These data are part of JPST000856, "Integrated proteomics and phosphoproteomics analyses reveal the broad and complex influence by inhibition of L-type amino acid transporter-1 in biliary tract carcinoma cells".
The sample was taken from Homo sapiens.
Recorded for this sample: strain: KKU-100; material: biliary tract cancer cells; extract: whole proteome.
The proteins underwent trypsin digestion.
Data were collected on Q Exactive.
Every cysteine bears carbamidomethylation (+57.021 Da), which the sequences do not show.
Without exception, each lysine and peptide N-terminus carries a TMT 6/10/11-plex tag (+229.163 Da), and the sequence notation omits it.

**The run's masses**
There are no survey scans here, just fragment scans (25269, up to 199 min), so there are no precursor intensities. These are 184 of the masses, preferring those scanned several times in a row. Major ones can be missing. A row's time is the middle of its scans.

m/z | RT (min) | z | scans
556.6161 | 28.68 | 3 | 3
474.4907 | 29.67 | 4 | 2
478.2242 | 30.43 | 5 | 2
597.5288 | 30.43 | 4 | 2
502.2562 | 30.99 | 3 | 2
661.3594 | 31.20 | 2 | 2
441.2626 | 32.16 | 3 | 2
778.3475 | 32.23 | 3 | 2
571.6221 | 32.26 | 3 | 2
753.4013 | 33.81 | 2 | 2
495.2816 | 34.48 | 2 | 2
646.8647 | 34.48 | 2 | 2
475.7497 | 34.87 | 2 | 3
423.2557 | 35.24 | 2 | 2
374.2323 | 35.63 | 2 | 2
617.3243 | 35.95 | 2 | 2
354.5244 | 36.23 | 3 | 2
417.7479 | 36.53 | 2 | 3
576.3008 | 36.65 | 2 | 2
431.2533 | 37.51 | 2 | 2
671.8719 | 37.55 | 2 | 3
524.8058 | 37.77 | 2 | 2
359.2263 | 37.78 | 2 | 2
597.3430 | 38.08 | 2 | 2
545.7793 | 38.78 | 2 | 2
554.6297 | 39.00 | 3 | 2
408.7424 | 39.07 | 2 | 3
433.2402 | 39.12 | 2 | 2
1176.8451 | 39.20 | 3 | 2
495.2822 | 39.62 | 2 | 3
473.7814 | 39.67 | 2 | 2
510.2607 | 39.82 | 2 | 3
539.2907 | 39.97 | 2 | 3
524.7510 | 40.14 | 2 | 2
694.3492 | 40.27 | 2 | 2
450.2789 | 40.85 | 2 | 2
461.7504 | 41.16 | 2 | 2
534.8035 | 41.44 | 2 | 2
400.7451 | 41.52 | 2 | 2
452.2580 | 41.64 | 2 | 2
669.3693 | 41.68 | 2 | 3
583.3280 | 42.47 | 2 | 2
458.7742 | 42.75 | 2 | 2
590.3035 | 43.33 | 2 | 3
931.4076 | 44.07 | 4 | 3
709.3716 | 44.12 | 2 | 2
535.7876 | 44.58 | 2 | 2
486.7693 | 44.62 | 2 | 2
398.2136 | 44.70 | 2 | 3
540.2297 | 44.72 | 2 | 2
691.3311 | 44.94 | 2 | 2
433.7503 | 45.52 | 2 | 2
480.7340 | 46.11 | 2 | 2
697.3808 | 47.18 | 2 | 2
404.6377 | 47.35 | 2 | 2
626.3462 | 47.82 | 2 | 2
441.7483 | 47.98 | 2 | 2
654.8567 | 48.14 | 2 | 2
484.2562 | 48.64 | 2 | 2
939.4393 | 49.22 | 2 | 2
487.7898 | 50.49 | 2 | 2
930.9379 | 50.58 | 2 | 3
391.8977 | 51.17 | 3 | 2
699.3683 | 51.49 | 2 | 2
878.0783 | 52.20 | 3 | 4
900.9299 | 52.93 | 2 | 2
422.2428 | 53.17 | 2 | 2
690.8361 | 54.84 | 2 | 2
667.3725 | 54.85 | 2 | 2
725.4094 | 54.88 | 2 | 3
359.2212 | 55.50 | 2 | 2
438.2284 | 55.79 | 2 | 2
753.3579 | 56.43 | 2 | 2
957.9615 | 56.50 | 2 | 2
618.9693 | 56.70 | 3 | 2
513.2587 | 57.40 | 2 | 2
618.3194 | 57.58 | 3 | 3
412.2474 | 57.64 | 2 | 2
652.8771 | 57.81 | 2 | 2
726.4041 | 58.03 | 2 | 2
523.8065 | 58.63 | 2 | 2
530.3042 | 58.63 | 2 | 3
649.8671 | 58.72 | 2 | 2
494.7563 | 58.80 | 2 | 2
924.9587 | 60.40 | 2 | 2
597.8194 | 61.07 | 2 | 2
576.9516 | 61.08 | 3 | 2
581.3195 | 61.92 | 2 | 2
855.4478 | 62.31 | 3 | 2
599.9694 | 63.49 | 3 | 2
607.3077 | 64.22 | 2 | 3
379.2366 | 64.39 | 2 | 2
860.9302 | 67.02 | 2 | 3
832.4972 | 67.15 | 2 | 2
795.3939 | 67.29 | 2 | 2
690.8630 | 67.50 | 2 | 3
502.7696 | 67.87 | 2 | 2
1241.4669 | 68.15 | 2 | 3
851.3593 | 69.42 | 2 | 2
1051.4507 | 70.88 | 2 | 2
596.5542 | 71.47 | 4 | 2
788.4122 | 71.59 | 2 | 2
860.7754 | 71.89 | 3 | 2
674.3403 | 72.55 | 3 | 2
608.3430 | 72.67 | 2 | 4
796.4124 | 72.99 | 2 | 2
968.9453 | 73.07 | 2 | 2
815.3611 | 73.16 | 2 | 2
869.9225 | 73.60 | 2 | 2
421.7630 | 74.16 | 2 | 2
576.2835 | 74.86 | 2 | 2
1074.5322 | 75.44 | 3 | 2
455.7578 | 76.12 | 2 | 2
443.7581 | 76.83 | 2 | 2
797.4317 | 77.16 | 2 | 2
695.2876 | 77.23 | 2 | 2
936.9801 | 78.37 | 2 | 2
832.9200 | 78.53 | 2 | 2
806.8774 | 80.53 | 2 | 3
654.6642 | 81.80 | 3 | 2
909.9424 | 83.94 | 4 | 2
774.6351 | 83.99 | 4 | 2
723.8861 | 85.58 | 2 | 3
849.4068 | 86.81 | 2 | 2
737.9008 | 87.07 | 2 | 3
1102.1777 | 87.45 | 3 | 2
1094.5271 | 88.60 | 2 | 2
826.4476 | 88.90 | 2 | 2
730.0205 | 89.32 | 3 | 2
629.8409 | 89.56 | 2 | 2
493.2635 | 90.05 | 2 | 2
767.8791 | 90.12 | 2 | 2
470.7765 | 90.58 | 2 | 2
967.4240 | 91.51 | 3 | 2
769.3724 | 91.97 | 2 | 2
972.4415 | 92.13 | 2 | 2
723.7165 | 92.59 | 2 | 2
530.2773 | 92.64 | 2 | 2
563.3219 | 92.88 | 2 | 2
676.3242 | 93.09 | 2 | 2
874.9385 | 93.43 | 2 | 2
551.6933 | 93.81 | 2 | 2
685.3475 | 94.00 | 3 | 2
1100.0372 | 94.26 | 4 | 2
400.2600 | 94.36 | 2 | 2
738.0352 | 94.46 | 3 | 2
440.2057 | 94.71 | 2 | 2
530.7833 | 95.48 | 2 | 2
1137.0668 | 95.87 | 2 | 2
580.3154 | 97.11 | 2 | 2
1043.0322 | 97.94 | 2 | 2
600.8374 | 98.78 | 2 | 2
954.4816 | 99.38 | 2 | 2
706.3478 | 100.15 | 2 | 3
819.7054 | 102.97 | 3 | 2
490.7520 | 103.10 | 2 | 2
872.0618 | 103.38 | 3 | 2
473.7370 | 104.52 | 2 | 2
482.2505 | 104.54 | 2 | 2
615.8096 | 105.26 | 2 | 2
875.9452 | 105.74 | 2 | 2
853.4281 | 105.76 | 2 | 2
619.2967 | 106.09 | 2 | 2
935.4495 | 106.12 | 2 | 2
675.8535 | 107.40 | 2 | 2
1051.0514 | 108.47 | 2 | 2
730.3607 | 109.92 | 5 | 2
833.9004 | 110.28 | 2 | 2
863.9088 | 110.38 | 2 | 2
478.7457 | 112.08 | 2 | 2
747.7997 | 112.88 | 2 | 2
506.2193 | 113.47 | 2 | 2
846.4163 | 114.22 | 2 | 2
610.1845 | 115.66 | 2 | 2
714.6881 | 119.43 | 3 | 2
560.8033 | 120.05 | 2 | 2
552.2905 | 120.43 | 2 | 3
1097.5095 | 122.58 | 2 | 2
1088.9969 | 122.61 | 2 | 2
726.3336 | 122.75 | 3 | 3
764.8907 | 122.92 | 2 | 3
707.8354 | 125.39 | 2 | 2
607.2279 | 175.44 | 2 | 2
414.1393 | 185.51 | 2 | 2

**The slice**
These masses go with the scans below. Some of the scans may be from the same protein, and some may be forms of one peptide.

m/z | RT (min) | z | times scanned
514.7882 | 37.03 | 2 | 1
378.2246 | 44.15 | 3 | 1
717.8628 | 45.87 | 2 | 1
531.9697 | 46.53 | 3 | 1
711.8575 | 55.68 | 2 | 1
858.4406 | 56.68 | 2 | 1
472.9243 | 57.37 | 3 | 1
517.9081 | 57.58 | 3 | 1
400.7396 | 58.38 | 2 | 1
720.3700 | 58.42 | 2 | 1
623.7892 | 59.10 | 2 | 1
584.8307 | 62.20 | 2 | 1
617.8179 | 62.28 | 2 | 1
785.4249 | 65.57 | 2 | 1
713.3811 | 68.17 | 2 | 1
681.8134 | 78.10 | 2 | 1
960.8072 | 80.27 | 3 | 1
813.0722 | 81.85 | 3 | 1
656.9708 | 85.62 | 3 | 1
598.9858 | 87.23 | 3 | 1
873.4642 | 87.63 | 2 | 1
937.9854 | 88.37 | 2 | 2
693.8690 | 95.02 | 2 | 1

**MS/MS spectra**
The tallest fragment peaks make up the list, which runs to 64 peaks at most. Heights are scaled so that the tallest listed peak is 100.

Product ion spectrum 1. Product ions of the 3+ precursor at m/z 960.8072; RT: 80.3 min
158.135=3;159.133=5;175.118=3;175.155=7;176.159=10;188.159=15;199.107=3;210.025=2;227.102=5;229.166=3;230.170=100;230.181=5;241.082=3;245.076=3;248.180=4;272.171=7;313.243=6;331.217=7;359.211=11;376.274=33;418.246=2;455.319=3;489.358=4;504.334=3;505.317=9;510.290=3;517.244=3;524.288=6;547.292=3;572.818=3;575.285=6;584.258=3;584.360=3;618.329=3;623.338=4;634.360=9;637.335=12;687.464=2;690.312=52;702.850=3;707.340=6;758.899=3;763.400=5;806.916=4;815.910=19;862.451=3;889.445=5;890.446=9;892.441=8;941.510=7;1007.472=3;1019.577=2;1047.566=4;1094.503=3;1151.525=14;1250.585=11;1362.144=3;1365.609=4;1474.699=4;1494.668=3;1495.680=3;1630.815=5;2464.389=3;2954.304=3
Peptide call: ESEDKPEIEDVGSDEEEEK (high, 99%)
Protein: Heat shock protein HSP 90-alpha (HSP90AA1, P07900)
Peak labels: 199.107 is int PE-CO | 227.102 is int PE | 230.170 is tag ion | 245.076 is int ED | 331.217 is a1 | 359.211 is b1 | 376.274 is y1 | 418.246 is a2 | 455.319 is int KP | 505.317 is y2 | 524.288 is b5²⁺ | 547.292 is a3 | 572.818 is b6²⁺ | 575.285 is b3 | 584.258 is int PEIED | 584.360 is int KPE | 634.360 is y3 | 637.335 is b7²⁺ | 690.312 is b4 | 763.400 is y4 | 806.916 is b10-H2O²⁺ | 815.910 is b10²⁺ | 892.441 is y5 | 1007.472 is y6 | 1019.577 is a5 | 1047.566 is b5 | 1094.503 is y7 | 1151.525 is y8 | 1250.585 is y9 | 1365.609 is y10 | 1494.668 is y11 | 1495.680 is y11 13C | 1630.815 is b10

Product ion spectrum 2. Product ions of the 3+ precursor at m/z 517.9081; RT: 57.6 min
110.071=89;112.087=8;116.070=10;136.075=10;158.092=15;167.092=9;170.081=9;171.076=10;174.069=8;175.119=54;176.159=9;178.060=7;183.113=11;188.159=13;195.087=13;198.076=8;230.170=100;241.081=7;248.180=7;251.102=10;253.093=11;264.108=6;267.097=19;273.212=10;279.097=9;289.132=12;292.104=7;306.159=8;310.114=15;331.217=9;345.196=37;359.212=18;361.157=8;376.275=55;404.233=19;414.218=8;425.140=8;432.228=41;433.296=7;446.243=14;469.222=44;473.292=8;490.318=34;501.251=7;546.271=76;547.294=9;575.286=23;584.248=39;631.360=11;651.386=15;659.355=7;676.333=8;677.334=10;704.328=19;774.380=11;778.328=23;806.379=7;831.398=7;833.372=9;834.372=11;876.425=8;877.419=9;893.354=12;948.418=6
Peptide call: DSNIN(deam)GHDYMR (high, 99%)
Protein: Kinase D-interacting substrate of 220 kDa (KIDINS220, Q9ULH0)
Peak labels: 110.071 is immonium H | 112.087 is immonium R-NH3 | 136.075 is immonium Y | 158.092 is y1-NH3 | 167.092 is int GH-CO | 175.119 is y1 | 195.087 is int GH | 230.170 is tag ion | 251.102 is int DY-CO | 253.093 is int HD | 279.097 is int DY | 289.132 is y2-NH3 | 306.159 is y2 | 310.114 is int N(deam)GH | 345.196 is b1 | 361.157 is y5²⁺ | 404.233 is a2 | 414.218 is b2-H2O | 425.140 is int N(deam)GHD | 432.228 is b2 | 469.222 is y3 | 546.271 is b3 | 584.248 is y4 | 631.360 is a4 | 659.355 is b4 | 774.380 is b5 | 778.328 is y6 | 831.398 is b6 | 893.354 is y7

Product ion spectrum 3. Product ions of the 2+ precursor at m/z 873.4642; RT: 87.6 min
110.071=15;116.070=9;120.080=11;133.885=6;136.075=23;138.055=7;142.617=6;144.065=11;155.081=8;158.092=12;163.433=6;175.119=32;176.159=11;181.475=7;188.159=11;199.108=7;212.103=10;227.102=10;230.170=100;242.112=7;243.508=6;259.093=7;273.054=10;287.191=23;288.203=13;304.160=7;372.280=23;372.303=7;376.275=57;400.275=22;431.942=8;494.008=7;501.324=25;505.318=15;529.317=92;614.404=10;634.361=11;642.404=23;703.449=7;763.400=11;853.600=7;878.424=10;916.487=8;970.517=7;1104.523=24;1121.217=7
Peptide call: GLELPEDEEEK (high, 99%)
Protein: Heat shock protein HSP 90-alpha (HSP90AA1, P07900) (or a close relative)
Peak labels: 199.108 is int PE-CO | 227.102 is int PE | 230.170 is tag ion | 259.093 is int EE | 287.191 is b1 | 372.280 is a2 | 376.275 is y1 | 400.275 is b2 | 501.324 is a3 | 505.318 is y2 | 529.317 is b3 | 614.404 is a4 | 634.361 is y3 | 642.404 is b4 | 763.400 is y4 | 878.424 is y5 | 1104.523 is y7

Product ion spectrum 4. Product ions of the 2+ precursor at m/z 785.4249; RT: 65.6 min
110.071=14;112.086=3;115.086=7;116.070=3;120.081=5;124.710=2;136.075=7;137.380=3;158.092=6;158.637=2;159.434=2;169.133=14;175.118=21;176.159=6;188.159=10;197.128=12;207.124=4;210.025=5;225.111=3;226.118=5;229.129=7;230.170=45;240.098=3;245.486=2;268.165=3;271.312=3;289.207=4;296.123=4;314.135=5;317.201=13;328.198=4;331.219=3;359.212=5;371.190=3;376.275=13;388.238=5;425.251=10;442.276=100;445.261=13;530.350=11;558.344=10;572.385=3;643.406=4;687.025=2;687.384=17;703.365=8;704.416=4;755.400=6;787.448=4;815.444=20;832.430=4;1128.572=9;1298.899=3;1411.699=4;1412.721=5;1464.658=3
Peptide call: SAGLEQPTDPVAR (high, 99%)
Protein: Transforming acidic coiled-coil-containing protein 1 (TACC1, O75410)
Peak labels: 112.086 is immonium R-NH3 | 158.092 is y1-NH3 | 169.133 is int PV-CO | 175.118 is y1 | 197.128 is int PV | 226.118 is int QP | 229.129 is y2-NH3 | 230.170 is tag ion | 268.165 is int PVA | 289.207 is a1 | 296.123 is int PTD-H2O | 314.135 is int PTD | 317.201 is b1 | 328.198 is y3-NH3 | 371.190 is int LEQ | 388.238 is b2 | 425.251 is y4-NH3 | 442.276 is y4 | 445.261 is b3 | 530.350 is a4 | 558.344 is b4 | 687.384 is b5 | 755.400 is y7 | 787.448 is a6 | 815.444 is b6 | 1128.572 is b9

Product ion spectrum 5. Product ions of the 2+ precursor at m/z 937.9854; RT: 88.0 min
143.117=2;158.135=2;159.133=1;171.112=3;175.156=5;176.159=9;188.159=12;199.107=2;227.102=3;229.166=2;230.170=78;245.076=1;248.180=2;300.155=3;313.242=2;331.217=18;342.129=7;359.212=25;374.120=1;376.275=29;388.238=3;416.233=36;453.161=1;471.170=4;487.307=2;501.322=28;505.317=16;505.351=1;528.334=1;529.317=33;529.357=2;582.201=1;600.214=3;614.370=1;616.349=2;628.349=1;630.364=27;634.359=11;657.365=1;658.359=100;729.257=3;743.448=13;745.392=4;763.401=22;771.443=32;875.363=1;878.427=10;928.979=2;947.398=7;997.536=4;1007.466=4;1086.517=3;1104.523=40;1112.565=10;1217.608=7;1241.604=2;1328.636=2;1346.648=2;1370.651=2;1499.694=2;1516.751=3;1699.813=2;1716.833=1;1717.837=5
Compared with scan 3, this peptide measures about 129.04 Da heavier. The peaks in common include scan 3's y1, y2, y3, y4, y5 and y7. Shifted by that mass: scan 3's b1 to 416.233 (b2 here), b2 to 529.317 (b3 here), b3 to 658.359 (b4 here), b4 to 771.443 (b5 here).
Peptide call: EGLELPEDEEEK (high, 99%)
Protein: Heat shock protein HSP 90-alpha (HSP90AA1, P07900) (or a close relative)
Peak labels: 143.117 is int GL-CO | 171.112 is int GL | 199.107 is int PE-CO | 227.102 is int PE | 230.170 is tag ion | 245.076 is int ED | 300.155 is int GLE | 331.217 is a1 | 342.129 is int PED | 359.212 is b1 | 374.120 is int EDE | 376.275 is y1 | 388.238 is a2 | 416.233 is b2 | 471.170 is int PEDE | 487.307 is y2-H2O | 501.322 is a3 | 505.317 is y2 | 529.317 is b3 | 600.214 is int PEDEE | 616.349 is y3-H2O | 630.364 is a4 | 634.359 is y3 | 658.359 is b4 | 729.257 is int PEDEEE | 743.448 is a5 | 745.392 is y4-H2O | 763.401 is y4 | 771.443 is b5 | 878.427 is y5 | 928.979 is precursor-H2O²⁺ | 997.536 is b7 | 1007.466 is y6 | 1086.517 is y7-H2O | 1104.523 is y7 | 1112.565 is b8 | 1217.608 is y8 | 1241.604 is b9 | 1328.636 is y9-H2O | 1346.648 is y9 | 1370.651 is b10 | 1499.694 is b11 | 1516.751 is y11

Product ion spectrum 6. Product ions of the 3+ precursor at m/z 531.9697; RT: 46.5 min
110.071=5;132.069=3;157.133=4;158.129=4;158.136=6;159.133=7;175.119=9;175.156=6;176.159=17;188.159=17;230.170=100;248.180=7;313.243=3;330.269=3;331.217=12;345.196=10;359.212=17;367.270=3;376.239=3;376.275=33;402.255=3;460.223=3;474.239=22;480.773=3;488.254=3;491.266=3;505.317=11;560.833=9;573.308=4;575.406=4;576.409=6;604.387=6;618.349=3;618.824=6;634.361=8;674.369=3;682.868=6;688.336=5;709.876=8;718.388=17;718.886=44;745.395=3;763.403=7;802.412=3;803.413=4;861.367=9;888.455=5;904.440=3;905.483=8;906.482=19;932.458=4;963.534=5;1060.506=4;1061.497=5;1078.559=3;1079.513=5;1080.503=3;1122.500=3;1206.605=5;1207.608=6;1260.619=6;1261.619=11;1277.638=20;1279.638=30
Peptide call: EDKEEEK (high, 99%)
Protein: Heat shock protein HSP 90-alpha (HSP90AA1, P07900) (or a close relative)
Peak labels: 230.170 is tag ion | 331.217 is a1 | 359.212 is b1 | 376.275 is y1 | 474.239 is b2 | 480.773 is b4²⁺ | 505.317 is y2 | 560.833 is y5²⁺ | 618.349 is y6²⁺ | 634.361 is y3 | 745.395 is y4-H2O | 763.403 is y4

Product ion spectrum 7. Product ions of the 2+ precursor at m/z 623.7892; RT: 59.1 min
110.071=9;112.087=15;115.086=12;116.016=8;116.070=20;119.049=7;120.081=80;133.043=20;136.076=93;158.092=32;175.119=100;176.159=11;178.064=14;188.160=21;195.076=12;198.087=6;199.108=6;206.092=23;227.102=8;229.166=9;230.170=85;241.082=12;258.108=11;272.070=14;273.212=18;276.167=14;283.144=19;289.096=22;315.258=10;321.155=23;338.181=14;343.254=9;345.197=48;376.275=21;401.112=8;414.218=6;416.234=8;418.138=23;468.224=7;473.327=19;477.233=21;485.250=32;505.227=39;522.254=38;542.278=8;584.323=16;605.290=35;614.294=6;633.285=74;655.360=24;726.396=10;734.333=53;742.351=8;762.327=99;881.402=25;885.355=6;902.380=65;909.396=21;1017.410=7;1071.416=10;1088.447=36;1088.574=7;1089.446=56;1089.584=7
Peptide call: DCQEFYR (high, 99%)
Protein: Isoform 2 of Caspase recruitment domain-containing protein 19 (CARD19, Q96LW7-2) (or a close relative)
Peak labels: 112.087 is immonium R-NH3 | 120.081 is immonium F | 133.043 is immonium C(cam) | 136.076 is immonium Y | 158.092 is y1-NH3 | 175.119 is y1 | 230.170 is tag ion | 258.108 is int QE | 289.096 is int CQ | 321.155 is y2-NH3 | 338.181 is y2 | 345.197 is b1 | 418.138 is int CQE | 468.224 is y3-NH3 | 477.233 is a2 | 485.250 is y3 | 505.227 is b2 | 605.290 is a3 | 614.294 is y4 | 633.285 is b3 | 734.333 is a4 | 742.351 is y5 | 762.327 is b4 | 881.402 is a5 | 885.355 is y6-NH3 | 902.380 is y6 | 909.396 is b5

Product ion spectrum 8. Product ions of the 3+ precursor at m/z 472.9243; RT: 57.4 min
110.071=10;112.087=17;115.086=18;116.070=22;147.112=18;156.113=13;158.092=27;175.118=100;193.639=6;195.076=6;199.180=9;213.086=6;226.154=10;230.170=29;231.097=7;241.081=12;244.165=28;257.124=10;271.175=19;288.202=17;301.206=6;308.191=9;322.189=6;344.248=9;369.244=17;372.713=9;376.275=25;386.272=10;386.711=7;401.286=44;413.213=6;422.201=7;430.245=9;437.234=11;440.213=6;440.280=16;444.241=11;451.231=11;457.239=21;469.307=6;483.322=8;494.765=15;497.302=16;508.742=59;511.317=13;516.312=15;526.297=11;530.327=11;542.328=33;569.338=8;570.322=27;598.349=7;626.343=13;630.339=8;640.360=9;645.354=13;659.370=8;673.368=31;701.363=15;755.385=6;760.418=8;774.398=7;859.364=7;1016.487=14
Peptide call: RQEEEDLLR (high, 99%)
Protein: Isoform 4 of Inhibitor of nuclear factor kappa-B kinase-interacting protein (IKBIP, Q70UQ0-4)
Peak labels: 112.087 is immonium R-NH3 | 158.092 is y1-NH3 | 175.118 is y1 | 193.639 is b1²⁺ | 230.170 is tag ion | 271.175 is y2-NH3 | 288.202 is y2 | 322.189 is b3²⁺ | 386.272 is b1 | 386.711 is b4²⁺ | 401.286 is y3 | 451.231 is b5²⁺ | 497.302 is b2-NH3 | 508.742 is b6²⁺ | 516.312 is y4 | 626.343 is b3-NH3 | 645.354 is y5 | 755.385 is b4-NH3 | 774.398 is y6 | 1016.487 is b6

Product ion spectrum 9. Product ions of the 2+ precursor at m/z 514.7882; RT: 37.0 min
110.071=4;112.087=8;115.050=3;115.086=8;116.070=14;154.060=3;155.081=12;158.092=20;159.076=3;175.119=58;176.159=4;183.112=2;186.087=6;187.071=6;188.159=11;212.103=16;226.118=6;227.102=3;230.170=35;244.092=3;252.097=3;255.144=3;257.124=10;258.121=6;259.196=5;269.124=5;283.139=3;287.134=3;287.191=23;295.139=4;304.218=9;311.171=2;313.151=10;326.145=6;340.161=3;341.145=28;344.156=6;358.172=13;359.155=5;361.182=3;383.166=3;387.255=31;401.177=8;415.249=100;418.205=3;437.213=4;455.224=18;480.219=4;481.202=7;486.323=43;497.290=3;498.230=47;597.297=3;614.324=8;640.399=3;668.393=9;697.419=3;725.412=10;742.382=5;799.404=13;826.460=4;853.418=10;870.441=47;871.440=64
Peptide call: GQVPGGER (high, 99%)
Protein: Mapk-regulated corepressor-interacting protein 1 (MCRIP1, C9JLW8)
Peak labels: 112.087 is immonium R-NH3 | 115.050 is int GG | 155.081 is int PG | 158.092 is y1-NH3 | 159.076 is int GE-CO | 175.119 is y1 | 187.071 is int GE | 212.103 is int PGG | 230.170 is tag ion | 244.092 is int GGE | 259.196 is a1 | 287.134 is y2-NH3 | 287.191 is b1 | 311.171 is int VPGG | 341.145 is int PGGE | 344.156 is y3-NH3 | 361.182 is y3 | 387.255 is a2 | 401.177 is y4-NH3 | 415.249 is b2 | 418.205 is y4 | 486.323 is a3 | 497.290 is b3-NH3 | 498.230 is y5-NH3 | 597.297 is y6-NH3 | 614.324 is y6 | 640.399 is a5 | 668.393 is b5 | 697.419 is a6 | 725.412 is b6 | 742.382 is y7

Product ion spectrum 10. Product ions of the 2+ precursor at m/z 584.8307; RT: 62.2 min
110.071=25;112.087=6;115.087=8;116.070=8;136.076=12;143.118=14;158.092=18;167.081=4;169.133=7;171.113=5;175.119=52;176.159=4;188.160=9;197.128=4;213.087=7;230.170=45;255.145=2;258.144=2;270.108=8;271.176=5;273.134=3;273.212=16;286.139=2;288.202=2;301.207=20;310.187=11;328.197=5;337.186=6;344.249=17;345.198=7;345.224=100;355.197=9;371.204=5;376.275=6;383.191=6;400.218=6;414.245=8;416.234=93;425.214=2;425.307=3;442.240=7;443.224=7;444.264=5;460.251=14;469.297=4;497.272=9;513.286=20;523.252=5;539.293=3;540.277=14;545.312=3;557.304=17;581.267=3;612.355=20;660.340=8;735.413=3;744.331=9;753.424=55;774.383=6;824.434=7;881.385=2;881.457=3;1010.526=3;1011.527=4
Peptide call: ADPVPN(deam)GLR (high, 99%)
Protein: Sodium-dependent phosphate transporter 1 (SLC20A1, Q8WUM9)
Peak labels: 112.087 is immonium R-NH3 | 143.118 is int GL-CO | 158.092 is y1-NH3 | 169.133 is int PV-CO | 171.113 is int GL | 175.119 is y1 | 197.128 is int PV | 213.087 is int DP | 230.170 is tag ion | 270.108 is int PN(deam)G | 271.176 is y2-NH3 | 273.212 is a1 | 286.139 is int N(deam)GL | 288.202 is y2 | 301.207 is b1 | 328.197 is y3-NH3 | 345.224 is y3 | 383.191 is int PN(deam)GL | 416.234 is b2 | 442.240 is y4-H2O | 443.224 is y4-NH3 | 460.251 is y4 | 513.286 is b3 | 540.277 is y5-NH3 | 557.304 is y5 | 612.355 is b4 | 753.424 is y7 | 824.434 is b6 | 881.457 is b7

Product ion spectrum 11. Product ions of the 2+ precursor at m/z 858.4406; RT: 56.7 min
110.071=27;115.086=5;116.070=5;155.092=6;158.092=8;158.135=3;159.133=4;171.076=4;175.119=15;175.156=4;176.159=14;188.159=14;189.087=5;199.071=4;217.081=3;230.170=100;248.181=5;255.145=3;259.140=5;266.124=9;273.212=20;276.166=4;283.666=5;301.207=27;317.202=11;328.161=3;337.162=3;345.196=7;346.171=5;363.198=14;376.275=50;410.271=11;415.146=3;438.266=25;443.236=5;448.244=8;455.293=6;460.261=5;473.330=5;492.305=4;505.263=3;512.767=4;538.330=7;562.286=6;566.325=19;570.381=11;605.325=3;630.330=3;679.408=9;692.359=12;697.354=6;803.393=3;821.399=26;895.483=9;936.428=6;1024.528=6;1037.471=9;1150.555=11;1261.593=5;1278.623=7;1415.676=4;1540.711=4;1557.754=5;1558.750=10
Peptide call: AHQITDESLESTR (high, 99%)
Protein: Synaptosomal-associated protein 23 (SNAP23, O00161)
Peak labels: 110.071 is immonium H | 158.092 is y1-NH3 | 171.076 is int ST-H2O | 175.119 is y1 | 189.087 is int ST | 199.071 is int TD-H2O | 217.081 is int TD | 230.170 is tag ion | 259.140 is y2-NH3 | 266.124 is int HQ | 273.212 is a1 | 276.166 is y2 | 301.207 is b1 | 346.171 is y3-NH3 | 363.198 is y3 | 410.271 is a2 | 438.266 is b2 | 448.244 is b6²⁺ | 512.767 is b7²⁺ | 538.330 is a3 | 566.325 is b3 | 605.325 is y5 | 679.408 is b4 | 692.359 is y6 | 803.393 is y7-H2O | 821.399 is y7 | 895.483 is b6 | 936.428 is y8 | 1024.528 is b7 | 1037.471 is y9 | 1150.555 is y10 | 1261.593 is y11-NH3 | 1278.623 is y11 | 1415.676 is y12

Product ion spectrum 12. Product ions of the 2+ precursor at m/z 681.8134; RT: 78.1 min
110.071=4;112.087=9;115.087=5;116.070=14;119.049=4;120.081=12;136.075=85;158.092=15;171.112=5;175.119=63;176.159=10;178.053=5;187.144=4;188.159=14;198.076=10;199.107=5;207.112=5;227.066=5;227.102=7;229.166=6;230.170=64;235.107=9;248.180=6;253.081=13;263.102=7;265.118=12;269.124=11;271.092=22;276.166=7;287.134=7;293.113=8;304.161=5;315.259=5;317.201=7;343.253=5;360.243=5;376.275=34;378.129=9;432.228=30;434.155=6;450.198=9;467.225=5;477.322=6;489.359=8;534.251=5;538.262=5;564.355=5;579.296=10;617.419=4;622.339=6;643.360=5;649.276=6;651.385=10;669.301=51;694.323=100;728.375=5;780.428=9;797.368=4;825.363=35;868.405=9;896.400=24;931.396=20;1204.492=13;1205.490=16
Peptide call: SDFDMAYER (high, 99%)
Protein: Patatin-like phospholipase domain-containing protein 6 (PNPLA6, Q8IY17)
Peak labels: 112.087 is immonium R-NH3 | 120.081 is immonium F | 136.075 is immonium Y | 158.092 is y1-NH3 | 175.119 is y1 | 207.112 is int AY-CO | 230.170 is tag ion | 235.107 is int AY | 263.102 is int DF | 265.118 is int YE-CO | 287.134 is y2-NH3 | 293.113 is int YE | 304.161 is y2 | 317.201 is b1 | 378.129 is int DFD | 432.228 is b2 | 450.198 is y3-NH3 | 467.225 is y3 | 538.262 is y4 | 579.296 is b3 | 669.301 is y5 | 694.323 is b4 | 797.368 is a5 | 825.363 is b5 | 868.405 is a6 | 896.400 is b6 | 931.396 is y7

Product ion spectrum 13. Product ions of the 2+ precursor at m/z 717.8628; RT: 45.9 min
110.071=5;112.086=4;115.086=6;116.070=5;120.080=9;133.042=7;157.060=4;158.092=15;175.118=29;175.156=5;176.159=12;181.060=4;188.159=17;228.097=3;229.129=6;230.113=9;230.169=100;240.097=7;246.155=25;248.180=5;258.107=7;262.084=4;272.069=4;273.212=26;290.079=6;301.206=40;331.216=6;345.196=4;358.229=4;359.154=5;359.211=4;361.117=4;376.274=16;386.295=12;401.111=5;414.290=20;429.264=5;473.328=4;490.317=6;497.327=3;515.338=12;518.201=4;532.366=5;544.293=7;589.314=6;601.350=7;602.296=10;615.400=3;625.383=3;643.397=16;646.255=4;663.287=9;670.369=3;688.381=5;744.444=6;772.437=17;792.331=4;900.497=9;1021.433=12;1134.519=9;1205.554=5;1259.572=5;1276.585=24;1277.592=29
Peptide call: AITQEQCEAR (high, 99%)
Protein: Lysosomal alpha-glucosidase (GAA, P10253)
Peak labels: 112.086 is immonium R-NH3 | 133.042 is immonium C(cam) | 158.092 is y1-NH3 | 175.118 is y1 | 229.129 is y2-NH3 | 230.113 is int TQ | 230.169 is tag ion | 240.097 is int QE-H2O | 246.155 is y2 | 258.107 is int QE | 262.084 is int CE-CO | 272.069 is int CE-H2O | 273.212 is a1 | 290.079 is int CE | 301.206 is b1 | 359.154 is int TQE | 361.117 is int CEA | 386.295 is a2 | 414.290 is b2 | 497.327 is b3-H2O | 515.338 is b3 | 518.201 is y4-NH3 | 615.400 is a4 | 625.383 is b4-H2O | 643.397 is b4 | 646.255 is y5-NH3 | 663.287 is y5 | 744.444 is a5 | 772.437 is b5 | 792.331 is y6 | 900.497 is b6 | 1021.433 is y8 | 1134.519 is y9

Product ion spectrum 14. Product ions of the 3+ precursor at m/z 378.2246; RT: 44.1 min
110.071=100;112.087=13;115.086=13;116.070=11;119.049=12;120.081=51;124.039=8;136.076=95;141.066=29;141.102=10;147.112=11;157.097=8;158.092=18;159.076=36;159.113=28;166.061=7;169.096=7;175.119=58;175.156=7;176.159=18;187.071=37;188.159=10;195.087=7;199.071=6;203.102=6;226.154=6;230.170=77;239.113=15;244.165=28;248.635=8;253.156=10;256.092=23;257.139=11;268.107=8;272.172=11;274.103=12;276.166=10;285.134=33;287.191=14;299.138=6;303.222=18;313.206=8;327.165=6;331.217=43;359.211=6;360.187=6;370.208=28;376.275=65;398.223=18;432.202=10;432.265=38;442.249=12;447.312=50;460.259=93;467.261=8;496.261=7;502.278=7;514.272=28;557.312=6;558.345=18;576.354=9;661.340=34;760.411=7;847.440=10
Peptide call: none found

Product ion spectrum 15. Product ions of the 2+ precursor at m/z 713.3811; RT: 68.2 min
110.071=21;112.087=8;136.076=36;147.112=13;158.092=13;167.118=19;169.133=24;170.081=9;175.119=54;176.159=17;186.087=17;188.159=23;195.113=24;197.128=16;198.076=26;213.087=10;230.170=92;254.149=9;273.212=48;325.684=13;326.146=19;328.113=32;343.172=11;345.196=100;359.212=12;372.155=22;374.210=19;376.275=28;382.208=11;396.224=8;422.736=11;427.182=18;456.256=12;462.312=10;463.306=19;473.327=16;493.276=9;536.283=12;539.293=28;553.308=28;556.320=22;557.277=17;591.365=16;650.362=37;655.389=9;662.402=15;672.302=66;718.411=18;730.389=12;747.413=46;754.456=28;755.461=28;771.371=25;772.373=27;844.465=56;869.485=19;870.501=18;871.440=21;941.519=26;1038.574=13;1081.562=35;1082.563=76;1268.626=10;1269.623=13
Peptide call: DPDDVVPVGQR (high, 99%)
Protein: Integral membrane protein 2B (ITM2B, Q9Y287)
Peak labels: 112.087 is immonium R-NH3 | 158.092 is y1-NH3 | 175.119 is y1 | 230.170 is tag ion | 254.149 is int PVG | 328.113 is int PDD | 343.172 is y3-NH3 | 345.196 is b1 | 382.208 is int PVGQ | 427.182 is int PDDV | 539.293 is y5-NH3 | 556.320 is y5 | 557.277 is b3 | 655.389 is y6 | 672.302 is b4 | 754.456 is y7 | 771.371 is b5 | 869.485 is y8 | 1081.562 is y10

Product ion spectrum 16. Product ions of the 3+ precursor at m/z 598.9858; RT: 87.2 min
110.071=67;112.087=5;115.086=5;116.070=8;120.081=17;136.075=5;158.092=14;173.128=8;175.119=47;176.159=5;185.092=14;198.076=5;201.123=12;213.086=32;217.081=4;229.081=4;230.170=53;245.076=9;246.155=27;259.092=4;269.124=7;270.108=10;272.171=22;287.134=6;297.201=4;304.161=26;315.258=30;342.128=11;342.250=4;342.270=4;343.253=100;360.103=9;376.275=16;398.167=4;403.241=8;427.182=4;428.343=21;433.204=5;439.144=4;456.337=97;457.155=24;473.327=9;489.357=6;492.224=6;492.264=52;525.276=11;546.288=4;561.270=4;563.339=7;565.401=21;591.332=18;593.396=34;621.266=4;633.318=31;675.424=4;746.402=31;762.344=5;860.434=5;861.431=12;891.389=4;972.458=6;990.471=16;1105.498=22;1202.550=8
Peptide call: LIHPDEDISLEER (high, 99%)
Protein: BUB3-interacting and GLEBS motif-containing protein ZNF207 (ZNF207, O43670)
Peak labels: 110.071 is immonium H | 112.087 is immonium R-NH3 | 158.092 is y1-NH3 | 173.128 is int IS-CO | 175.119 is y1 | 185.092 is int PD-CO | 201.123 is int IS | 213.086 is int PD | 217.081 is int DE-CO | 230.170 is tag ion | 245.076 is int DE | 259.092 is int EE | 287.134 is y2-NH3 | 297.201 is b3²⁺ | 304.161 is y2 | 315.258 is a1 | 342.128 is int PDE | 343.253 is b1 | 360.103 is int DED | 403.241 is b5²⁺ | 428.343 is a2 | 433.204 is y3 | 456.337 is b2 | 457.155 is int PDED | 525.276 is b7²⁺ | 546.288 is y4 | 565.401 is a3 | 593.396 is b3 | 633.318 is y5 | 746.402 is y6 | 861.431 is y7 | 972.458 is y8-H2O | 990.471 is y8 | 1105.498 is y9 | 1202.550 is y10

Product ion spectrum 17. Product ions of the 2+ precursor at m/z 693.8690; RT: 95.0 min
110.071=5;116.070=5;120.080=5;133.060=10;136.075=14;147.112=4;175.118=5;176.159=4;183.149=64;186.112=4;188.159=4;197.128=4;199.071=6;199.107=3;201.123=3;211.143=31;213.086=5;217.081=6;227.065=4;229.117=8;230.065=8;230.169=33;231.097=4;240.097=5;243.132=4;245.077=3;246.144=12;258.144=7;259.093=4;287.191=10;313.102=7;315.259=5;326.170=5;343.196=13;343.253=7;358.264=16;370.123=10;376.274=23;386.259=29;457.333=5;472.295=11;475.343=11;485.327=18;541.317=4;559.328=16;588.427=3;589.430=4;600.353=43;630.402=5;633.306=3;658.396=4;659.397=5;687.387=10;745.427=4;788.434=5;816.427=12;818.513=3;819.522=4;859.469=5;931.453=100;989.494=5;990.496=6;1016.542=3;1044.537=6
Peptide call: GVVDSEDLPLN (high, 98%)
Protein: Heat shock protein HSP 90-alpha (HSP90AA1, P07900) (or a close relative)
Peak labels: 133.060 is y1 | 183.149 is int LP-CO | 199.071 is int SE-H2O | 211.143 is int LP | 217.081 is int SE | 227.065 is int ED-H2O | 229.117 is y2-NH3 | 230.169 is tag ion | 245.077 is int ED | 246.144 is y2 | 287.191 is b1 | 326.170 is y3-NH3 | 343.196 is y3 | 358.264 is a2 | 386.259 is b2 | 457.333 is a3 | 485.327 is b3 | 600.353 is b4 | 687.387 is b5 | 788.434 is a6 | 816.427 is b6 | 931.453 is b7 | 1016.542 is a8 | 1044.537 is b8

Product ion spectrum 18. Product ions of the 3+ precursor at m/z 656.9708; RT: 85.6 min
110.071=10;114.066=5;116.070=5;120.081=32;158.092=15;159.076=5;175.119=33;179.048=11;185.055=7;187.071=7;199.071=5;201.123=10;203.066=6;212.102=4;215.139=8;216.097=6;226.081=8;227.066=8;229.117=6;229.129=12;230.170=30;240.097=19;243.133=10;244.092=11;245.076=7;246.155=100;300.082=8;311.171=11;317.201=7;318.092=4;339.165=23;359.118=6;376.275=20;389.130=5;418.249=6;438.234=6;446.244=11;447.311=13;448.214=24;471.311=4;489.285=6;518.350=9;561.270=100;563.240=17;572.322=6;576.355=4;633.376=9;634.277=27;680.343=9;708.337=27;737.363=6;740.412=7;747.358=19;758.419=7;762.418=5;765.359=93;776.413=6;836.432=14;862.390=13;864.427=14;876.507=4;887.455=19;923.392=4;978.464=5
Peptide call: SEDFGVNEDLADSDAR (high, 99%)
Protein: Annexin A1 (ANXA1, P04083)
Peak labels: 120.081 is immonium F | 158.092 is y1-NH3 | 159.076 is int AD-CO | 175.119 is y1 | 185.055 is int DS-H2O | 187.071 is int AD | 201.123 is int DL-CO | 203.066 is int DS | 216.097 is y4-NH3²⁺ | 226.081 is int NE-H2O | 227.066 is int ED-H2O | 229.117 is int DL | 229.129 is y2-NH3 | 230.170 is tag ion | 244.092 is int NE | 245.076 is int ED | 246.155 is y2 | 300.082 is int DSD-H2O | 317.201 is b1 | 318.092 is int DSD | 359.118 is int NED | 389.130 is int ADSD | 418.249 is a2 | 446.244 is b2 | 448.214 is y4 | 561.270 is b3 | 563.240 is y5 | 634.277 is y6 | 680.343 is a4 | 708.337 is b4 | 737.363 is a5 | 747.358 is y7 | 765.359 is b5 | 836.432 is a6 | 862.390 is y8 | 864.427 is b6 | 978.464 is b7

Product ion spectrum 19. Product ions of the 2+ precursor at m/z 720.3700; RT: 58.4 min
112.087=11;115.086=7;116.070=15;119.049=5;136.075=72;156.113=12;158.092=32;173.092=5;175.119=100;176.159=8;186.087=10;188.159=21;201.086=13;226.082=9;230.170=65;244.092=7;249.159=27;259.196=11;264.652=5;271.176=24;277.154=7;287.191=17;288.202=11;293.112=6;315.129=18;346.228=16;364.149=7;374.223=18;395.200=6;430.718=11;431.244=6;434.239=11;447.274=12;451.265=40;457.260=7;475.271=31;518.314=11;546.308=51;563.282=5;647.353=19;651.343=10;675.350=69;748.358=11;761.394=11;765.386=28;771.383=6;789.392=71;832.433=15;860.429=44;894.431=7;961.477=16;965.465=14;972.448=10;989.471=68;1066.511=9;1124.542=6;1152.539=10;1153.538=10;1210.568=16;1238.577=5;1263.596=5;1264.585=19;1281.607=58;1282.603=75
Peptide call: GSTAENAEYLR (high, 99%)
Protein: Epidermal growth factor receptor (EGFR, P00533)
Peak labels: 112.087 is immonium R-NH3 | 136.075 is immonium Y | 158.092 is y1-NH3 | 173.092 is int TA | 175.119 is y1 | 186.087 is int NA | 201.086 is int AE | 226.082 is int EN-H2O | 230.170 is tag ion | 244.092 is int EN | 249.159 is int YL-CO | 259.196 is a1 | 271.176 is y2-NH3 | 277.154 is int YL | 287.191 is b1 | 288.202 is y2 | 293.112 is int EY | 315.129 is int AEN | 346.228 is a2 | 364.149 is int AEY | 374.223 is b2 | 434.239 is y3-NH3 | 447.274 is a3 | 451.265 is y3 | 457.260 is b3-H2O | 475.271 is b3 | 518.314 is a4 | 546.308 is b4 | 563.282 is y4-NH3 | 647.353 is a5 | 651.343 is y5 | 675.350 is b5 | 748.358 is y6-NH3 | 761.394 is a6 | 765.386 is y6 | 771.383 is b6-H2O | 789.392 is b6 | 832.433 is a7 | 860.429 is b7 | 894.431 is y7 | 961.477 is a8 | 965.465 is y8 | 972.448 is b8-NH3 | 989.471 is b8 | 1066.511 is y9 | 1124.542 is a9 | 1152.539 is b9 | 1153.538 is y10

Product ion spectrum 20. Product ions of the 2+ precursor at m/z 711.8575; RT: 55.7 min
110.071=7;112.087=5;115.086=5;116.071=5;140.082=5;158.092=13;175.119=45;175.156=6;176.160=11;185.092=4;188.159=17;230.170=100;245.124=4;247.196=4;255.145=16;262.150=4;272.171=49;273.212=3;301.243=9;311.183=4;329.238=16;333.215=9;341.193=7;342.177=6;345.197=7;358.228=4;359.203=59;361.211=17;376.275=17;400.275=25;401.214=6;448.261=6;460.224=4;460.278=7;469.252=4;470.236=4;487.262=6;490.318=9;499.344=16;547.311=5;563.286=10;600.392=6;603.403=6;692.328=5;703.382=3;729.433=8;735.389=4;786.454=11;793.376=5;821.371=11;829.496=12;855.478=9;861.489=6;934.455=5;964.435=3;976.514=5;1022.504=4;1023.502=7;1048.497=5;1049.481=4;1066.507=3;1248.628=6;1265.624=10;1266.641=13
Peptide call: MVSTSATDEPR (high, 99%)
Protein: Patatin-like phospholipase domain-containing protein 6 (PNPLA6, Q8IY17)
Peak labels: 112.087 is immonium R-NH3 | 158.092 is y1-NH3 | 175.119 is y1 | 230.170 is tag ion | 255.145 is y2-NH3 | 272.171 is y2 | 333.215 is a1 | 361.211 is b1 | 401.214 is y3 | 460.278 is b2 | 547.311 is b3 | 735.389 is b5 | 1022.504 is b8

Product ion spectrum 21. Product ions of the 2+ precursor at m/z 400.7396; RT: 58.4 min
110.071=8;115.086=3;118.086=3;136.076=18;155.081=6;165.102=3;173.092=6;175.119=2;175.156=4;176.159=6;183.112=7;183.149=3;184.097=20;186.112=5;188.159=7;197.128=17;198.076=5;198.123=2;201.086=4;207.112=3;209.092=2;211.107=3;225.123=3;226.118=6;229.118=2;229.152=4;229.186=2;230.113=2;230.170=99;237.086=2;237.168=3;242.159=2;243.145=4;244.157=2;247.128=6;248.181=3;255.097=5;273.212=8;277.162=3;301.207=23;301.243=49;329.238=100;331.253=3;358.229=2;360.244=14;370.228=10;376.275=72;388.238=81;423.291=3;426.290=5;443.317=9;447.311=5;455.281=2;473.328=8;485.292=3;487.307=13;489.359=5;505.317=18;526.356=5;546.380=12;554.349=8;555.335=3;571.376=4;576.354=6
Peptide call: unassigned

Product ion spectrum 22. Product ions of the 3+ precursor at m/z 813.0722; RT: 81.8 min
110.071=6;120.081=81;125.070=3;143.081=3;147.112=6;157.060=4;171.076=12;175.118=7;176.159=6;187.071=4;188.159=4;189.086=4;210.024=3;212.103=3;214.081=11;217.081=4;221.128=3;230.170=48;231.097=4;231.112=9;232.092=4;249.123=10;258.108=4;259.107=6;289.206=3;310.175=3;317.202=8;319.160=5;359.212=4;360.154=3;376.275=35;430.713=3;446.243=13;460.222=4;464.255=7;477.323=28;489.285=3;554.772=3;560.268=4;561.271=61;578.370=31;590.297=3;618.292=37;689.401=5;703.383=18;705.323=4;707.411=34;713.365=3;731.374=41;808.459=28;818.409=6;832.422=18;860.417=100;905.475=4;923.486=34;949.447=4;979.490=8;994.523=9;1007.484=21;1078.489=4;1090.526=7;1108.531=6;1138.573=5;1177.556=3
Peptide call: no confident match

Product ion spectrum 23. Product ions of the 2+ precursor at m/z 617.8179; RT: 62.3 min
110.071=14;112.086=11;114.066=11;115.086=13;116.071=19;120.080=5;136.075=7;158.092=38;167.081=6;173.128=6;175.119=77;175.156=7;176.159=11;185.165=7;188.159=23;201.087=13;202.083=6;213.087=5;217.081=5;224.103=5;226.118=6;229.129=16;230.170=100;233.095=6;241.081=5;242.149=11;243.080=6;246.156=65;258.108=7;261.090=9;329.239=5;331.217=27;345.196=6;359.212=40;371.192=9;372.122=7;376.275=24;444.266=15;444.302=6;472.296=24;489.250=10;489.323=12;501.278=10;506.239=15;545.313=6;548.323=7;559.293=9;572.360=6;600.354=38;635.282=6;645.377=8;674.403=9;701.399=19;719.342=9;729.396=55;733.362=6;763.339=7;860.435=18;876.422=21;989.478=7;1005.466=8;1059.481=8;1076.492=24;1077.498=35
Peptide call: ELQEMEAR (high, 99%)
Protein: DnaJ homolog subfamily C member 21 (DNAJC21, Q5F1R6)
Peak labels: 112.086 is immonium R-NH3 | 158.092 is y1-NH3 | 175.119 is y1 | 201.087 is int EA | 229.129 is y2-NH3 | 230.170 is tag ion | 233.095 is int EM-CO | 242.149 is int LQ | 243.080 is int EM-H2O | 246.156 is y2 | 258.108 is int QE | 261.090 is int EM | 331.217 is a1 | 359.212 is b1 | 371.192 is int LQE | 444.302 is a2 | 472.296 is b2 | 506.239 is y4 | 572.360 is a3 | 600.354 is b3 | 635.282 is y5 | 701.399 is a4 | 729.396 is b4 | 763.339 is y6 | 860.435 is b5 | 876.422 is y7 | 989.478 is b6

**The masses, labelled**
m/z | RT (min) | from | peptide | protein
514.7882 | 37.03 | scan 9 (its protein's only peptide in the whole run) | GQVPGGER | MCRIP1 (rests on one peptide)
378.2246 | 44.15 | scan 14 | unknown | -
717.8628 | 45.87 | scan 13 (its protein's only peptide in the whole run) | AITQEQCEAR | GAA (rests on one peptide)
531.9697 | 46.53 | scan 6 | EDKEEEK | HSP90AA1 (or a close relative)
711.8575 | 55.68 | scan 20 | MVSTSATDEPR | PNPLA6
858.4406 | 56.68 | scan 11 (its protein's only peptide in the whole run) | AHQITDESLESTR | SNAP23 (rests on one peptide)
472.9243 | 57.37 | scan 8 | RQEEEDLLR | IKBIP
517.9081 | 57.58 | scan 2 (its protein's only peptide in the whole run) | DSNIN(deam)GHDYMR | KIDINS220 (rests on one peptide)
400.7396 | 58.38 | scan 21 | unknown | -
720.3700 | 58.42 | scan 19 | GSTAENAEYLR | EGFR
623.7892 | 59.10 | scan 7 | DCQEFYR | CARD19 (or a close relative)
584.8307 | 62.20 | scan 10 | ADPVPN(deam)GLR | SLC20A1
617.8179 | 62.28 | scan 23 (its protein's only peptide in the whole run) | ELQEMEAR | DNAJC21 (rests on one peptide)
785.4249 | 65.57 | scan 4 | SAGLEQPTDPVAR | TACC1
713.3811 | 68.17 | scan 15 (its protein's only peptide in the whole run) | DPDDVVPVGQR | ITM2B (rests on one peptide)
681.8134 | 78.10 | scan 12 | SDFDMAYER | PNPLA6
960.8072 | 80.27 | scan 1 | ESEDKPEIEDVGSDEEEEK | HSP90AA1
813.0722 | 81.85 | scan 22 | unknown | -
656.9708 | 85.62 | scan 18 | SEDFGVNEDLADSDAR | ANXA1
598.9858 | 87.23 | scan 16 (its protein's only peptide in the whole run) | LIHPDEDISLEER | ZNF207 (rests on one peptide)
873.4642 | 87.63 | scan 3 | GLELPEDEEEK | HSP90AA1 (or a close relative)
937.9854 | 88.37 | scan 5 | EGLELPEDEEEK | HSP90AA1 (or a close relative)
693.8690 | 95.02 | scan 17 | GVVDSEDLPLN | HSP90AA1 (or a close relative)

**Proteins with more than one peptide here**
- Scans 1, 3, 5, 6 and 17: 5 peptides of Heat shock protein HSP 90-alpha (HSP90AA1, P07900). These scans cover residues 239-245, 251-269, 387-397 and 547-558 of its 732 residues. 4 of the peptides could also come from a close relative.
- Scans 12 and 20: 2 peptides of Patatin-like phospholipase domain-containing protein 6 (PNPLA6, Q8IY17). These scans cover residues 370-380 and 434-442 of its 1375 residues.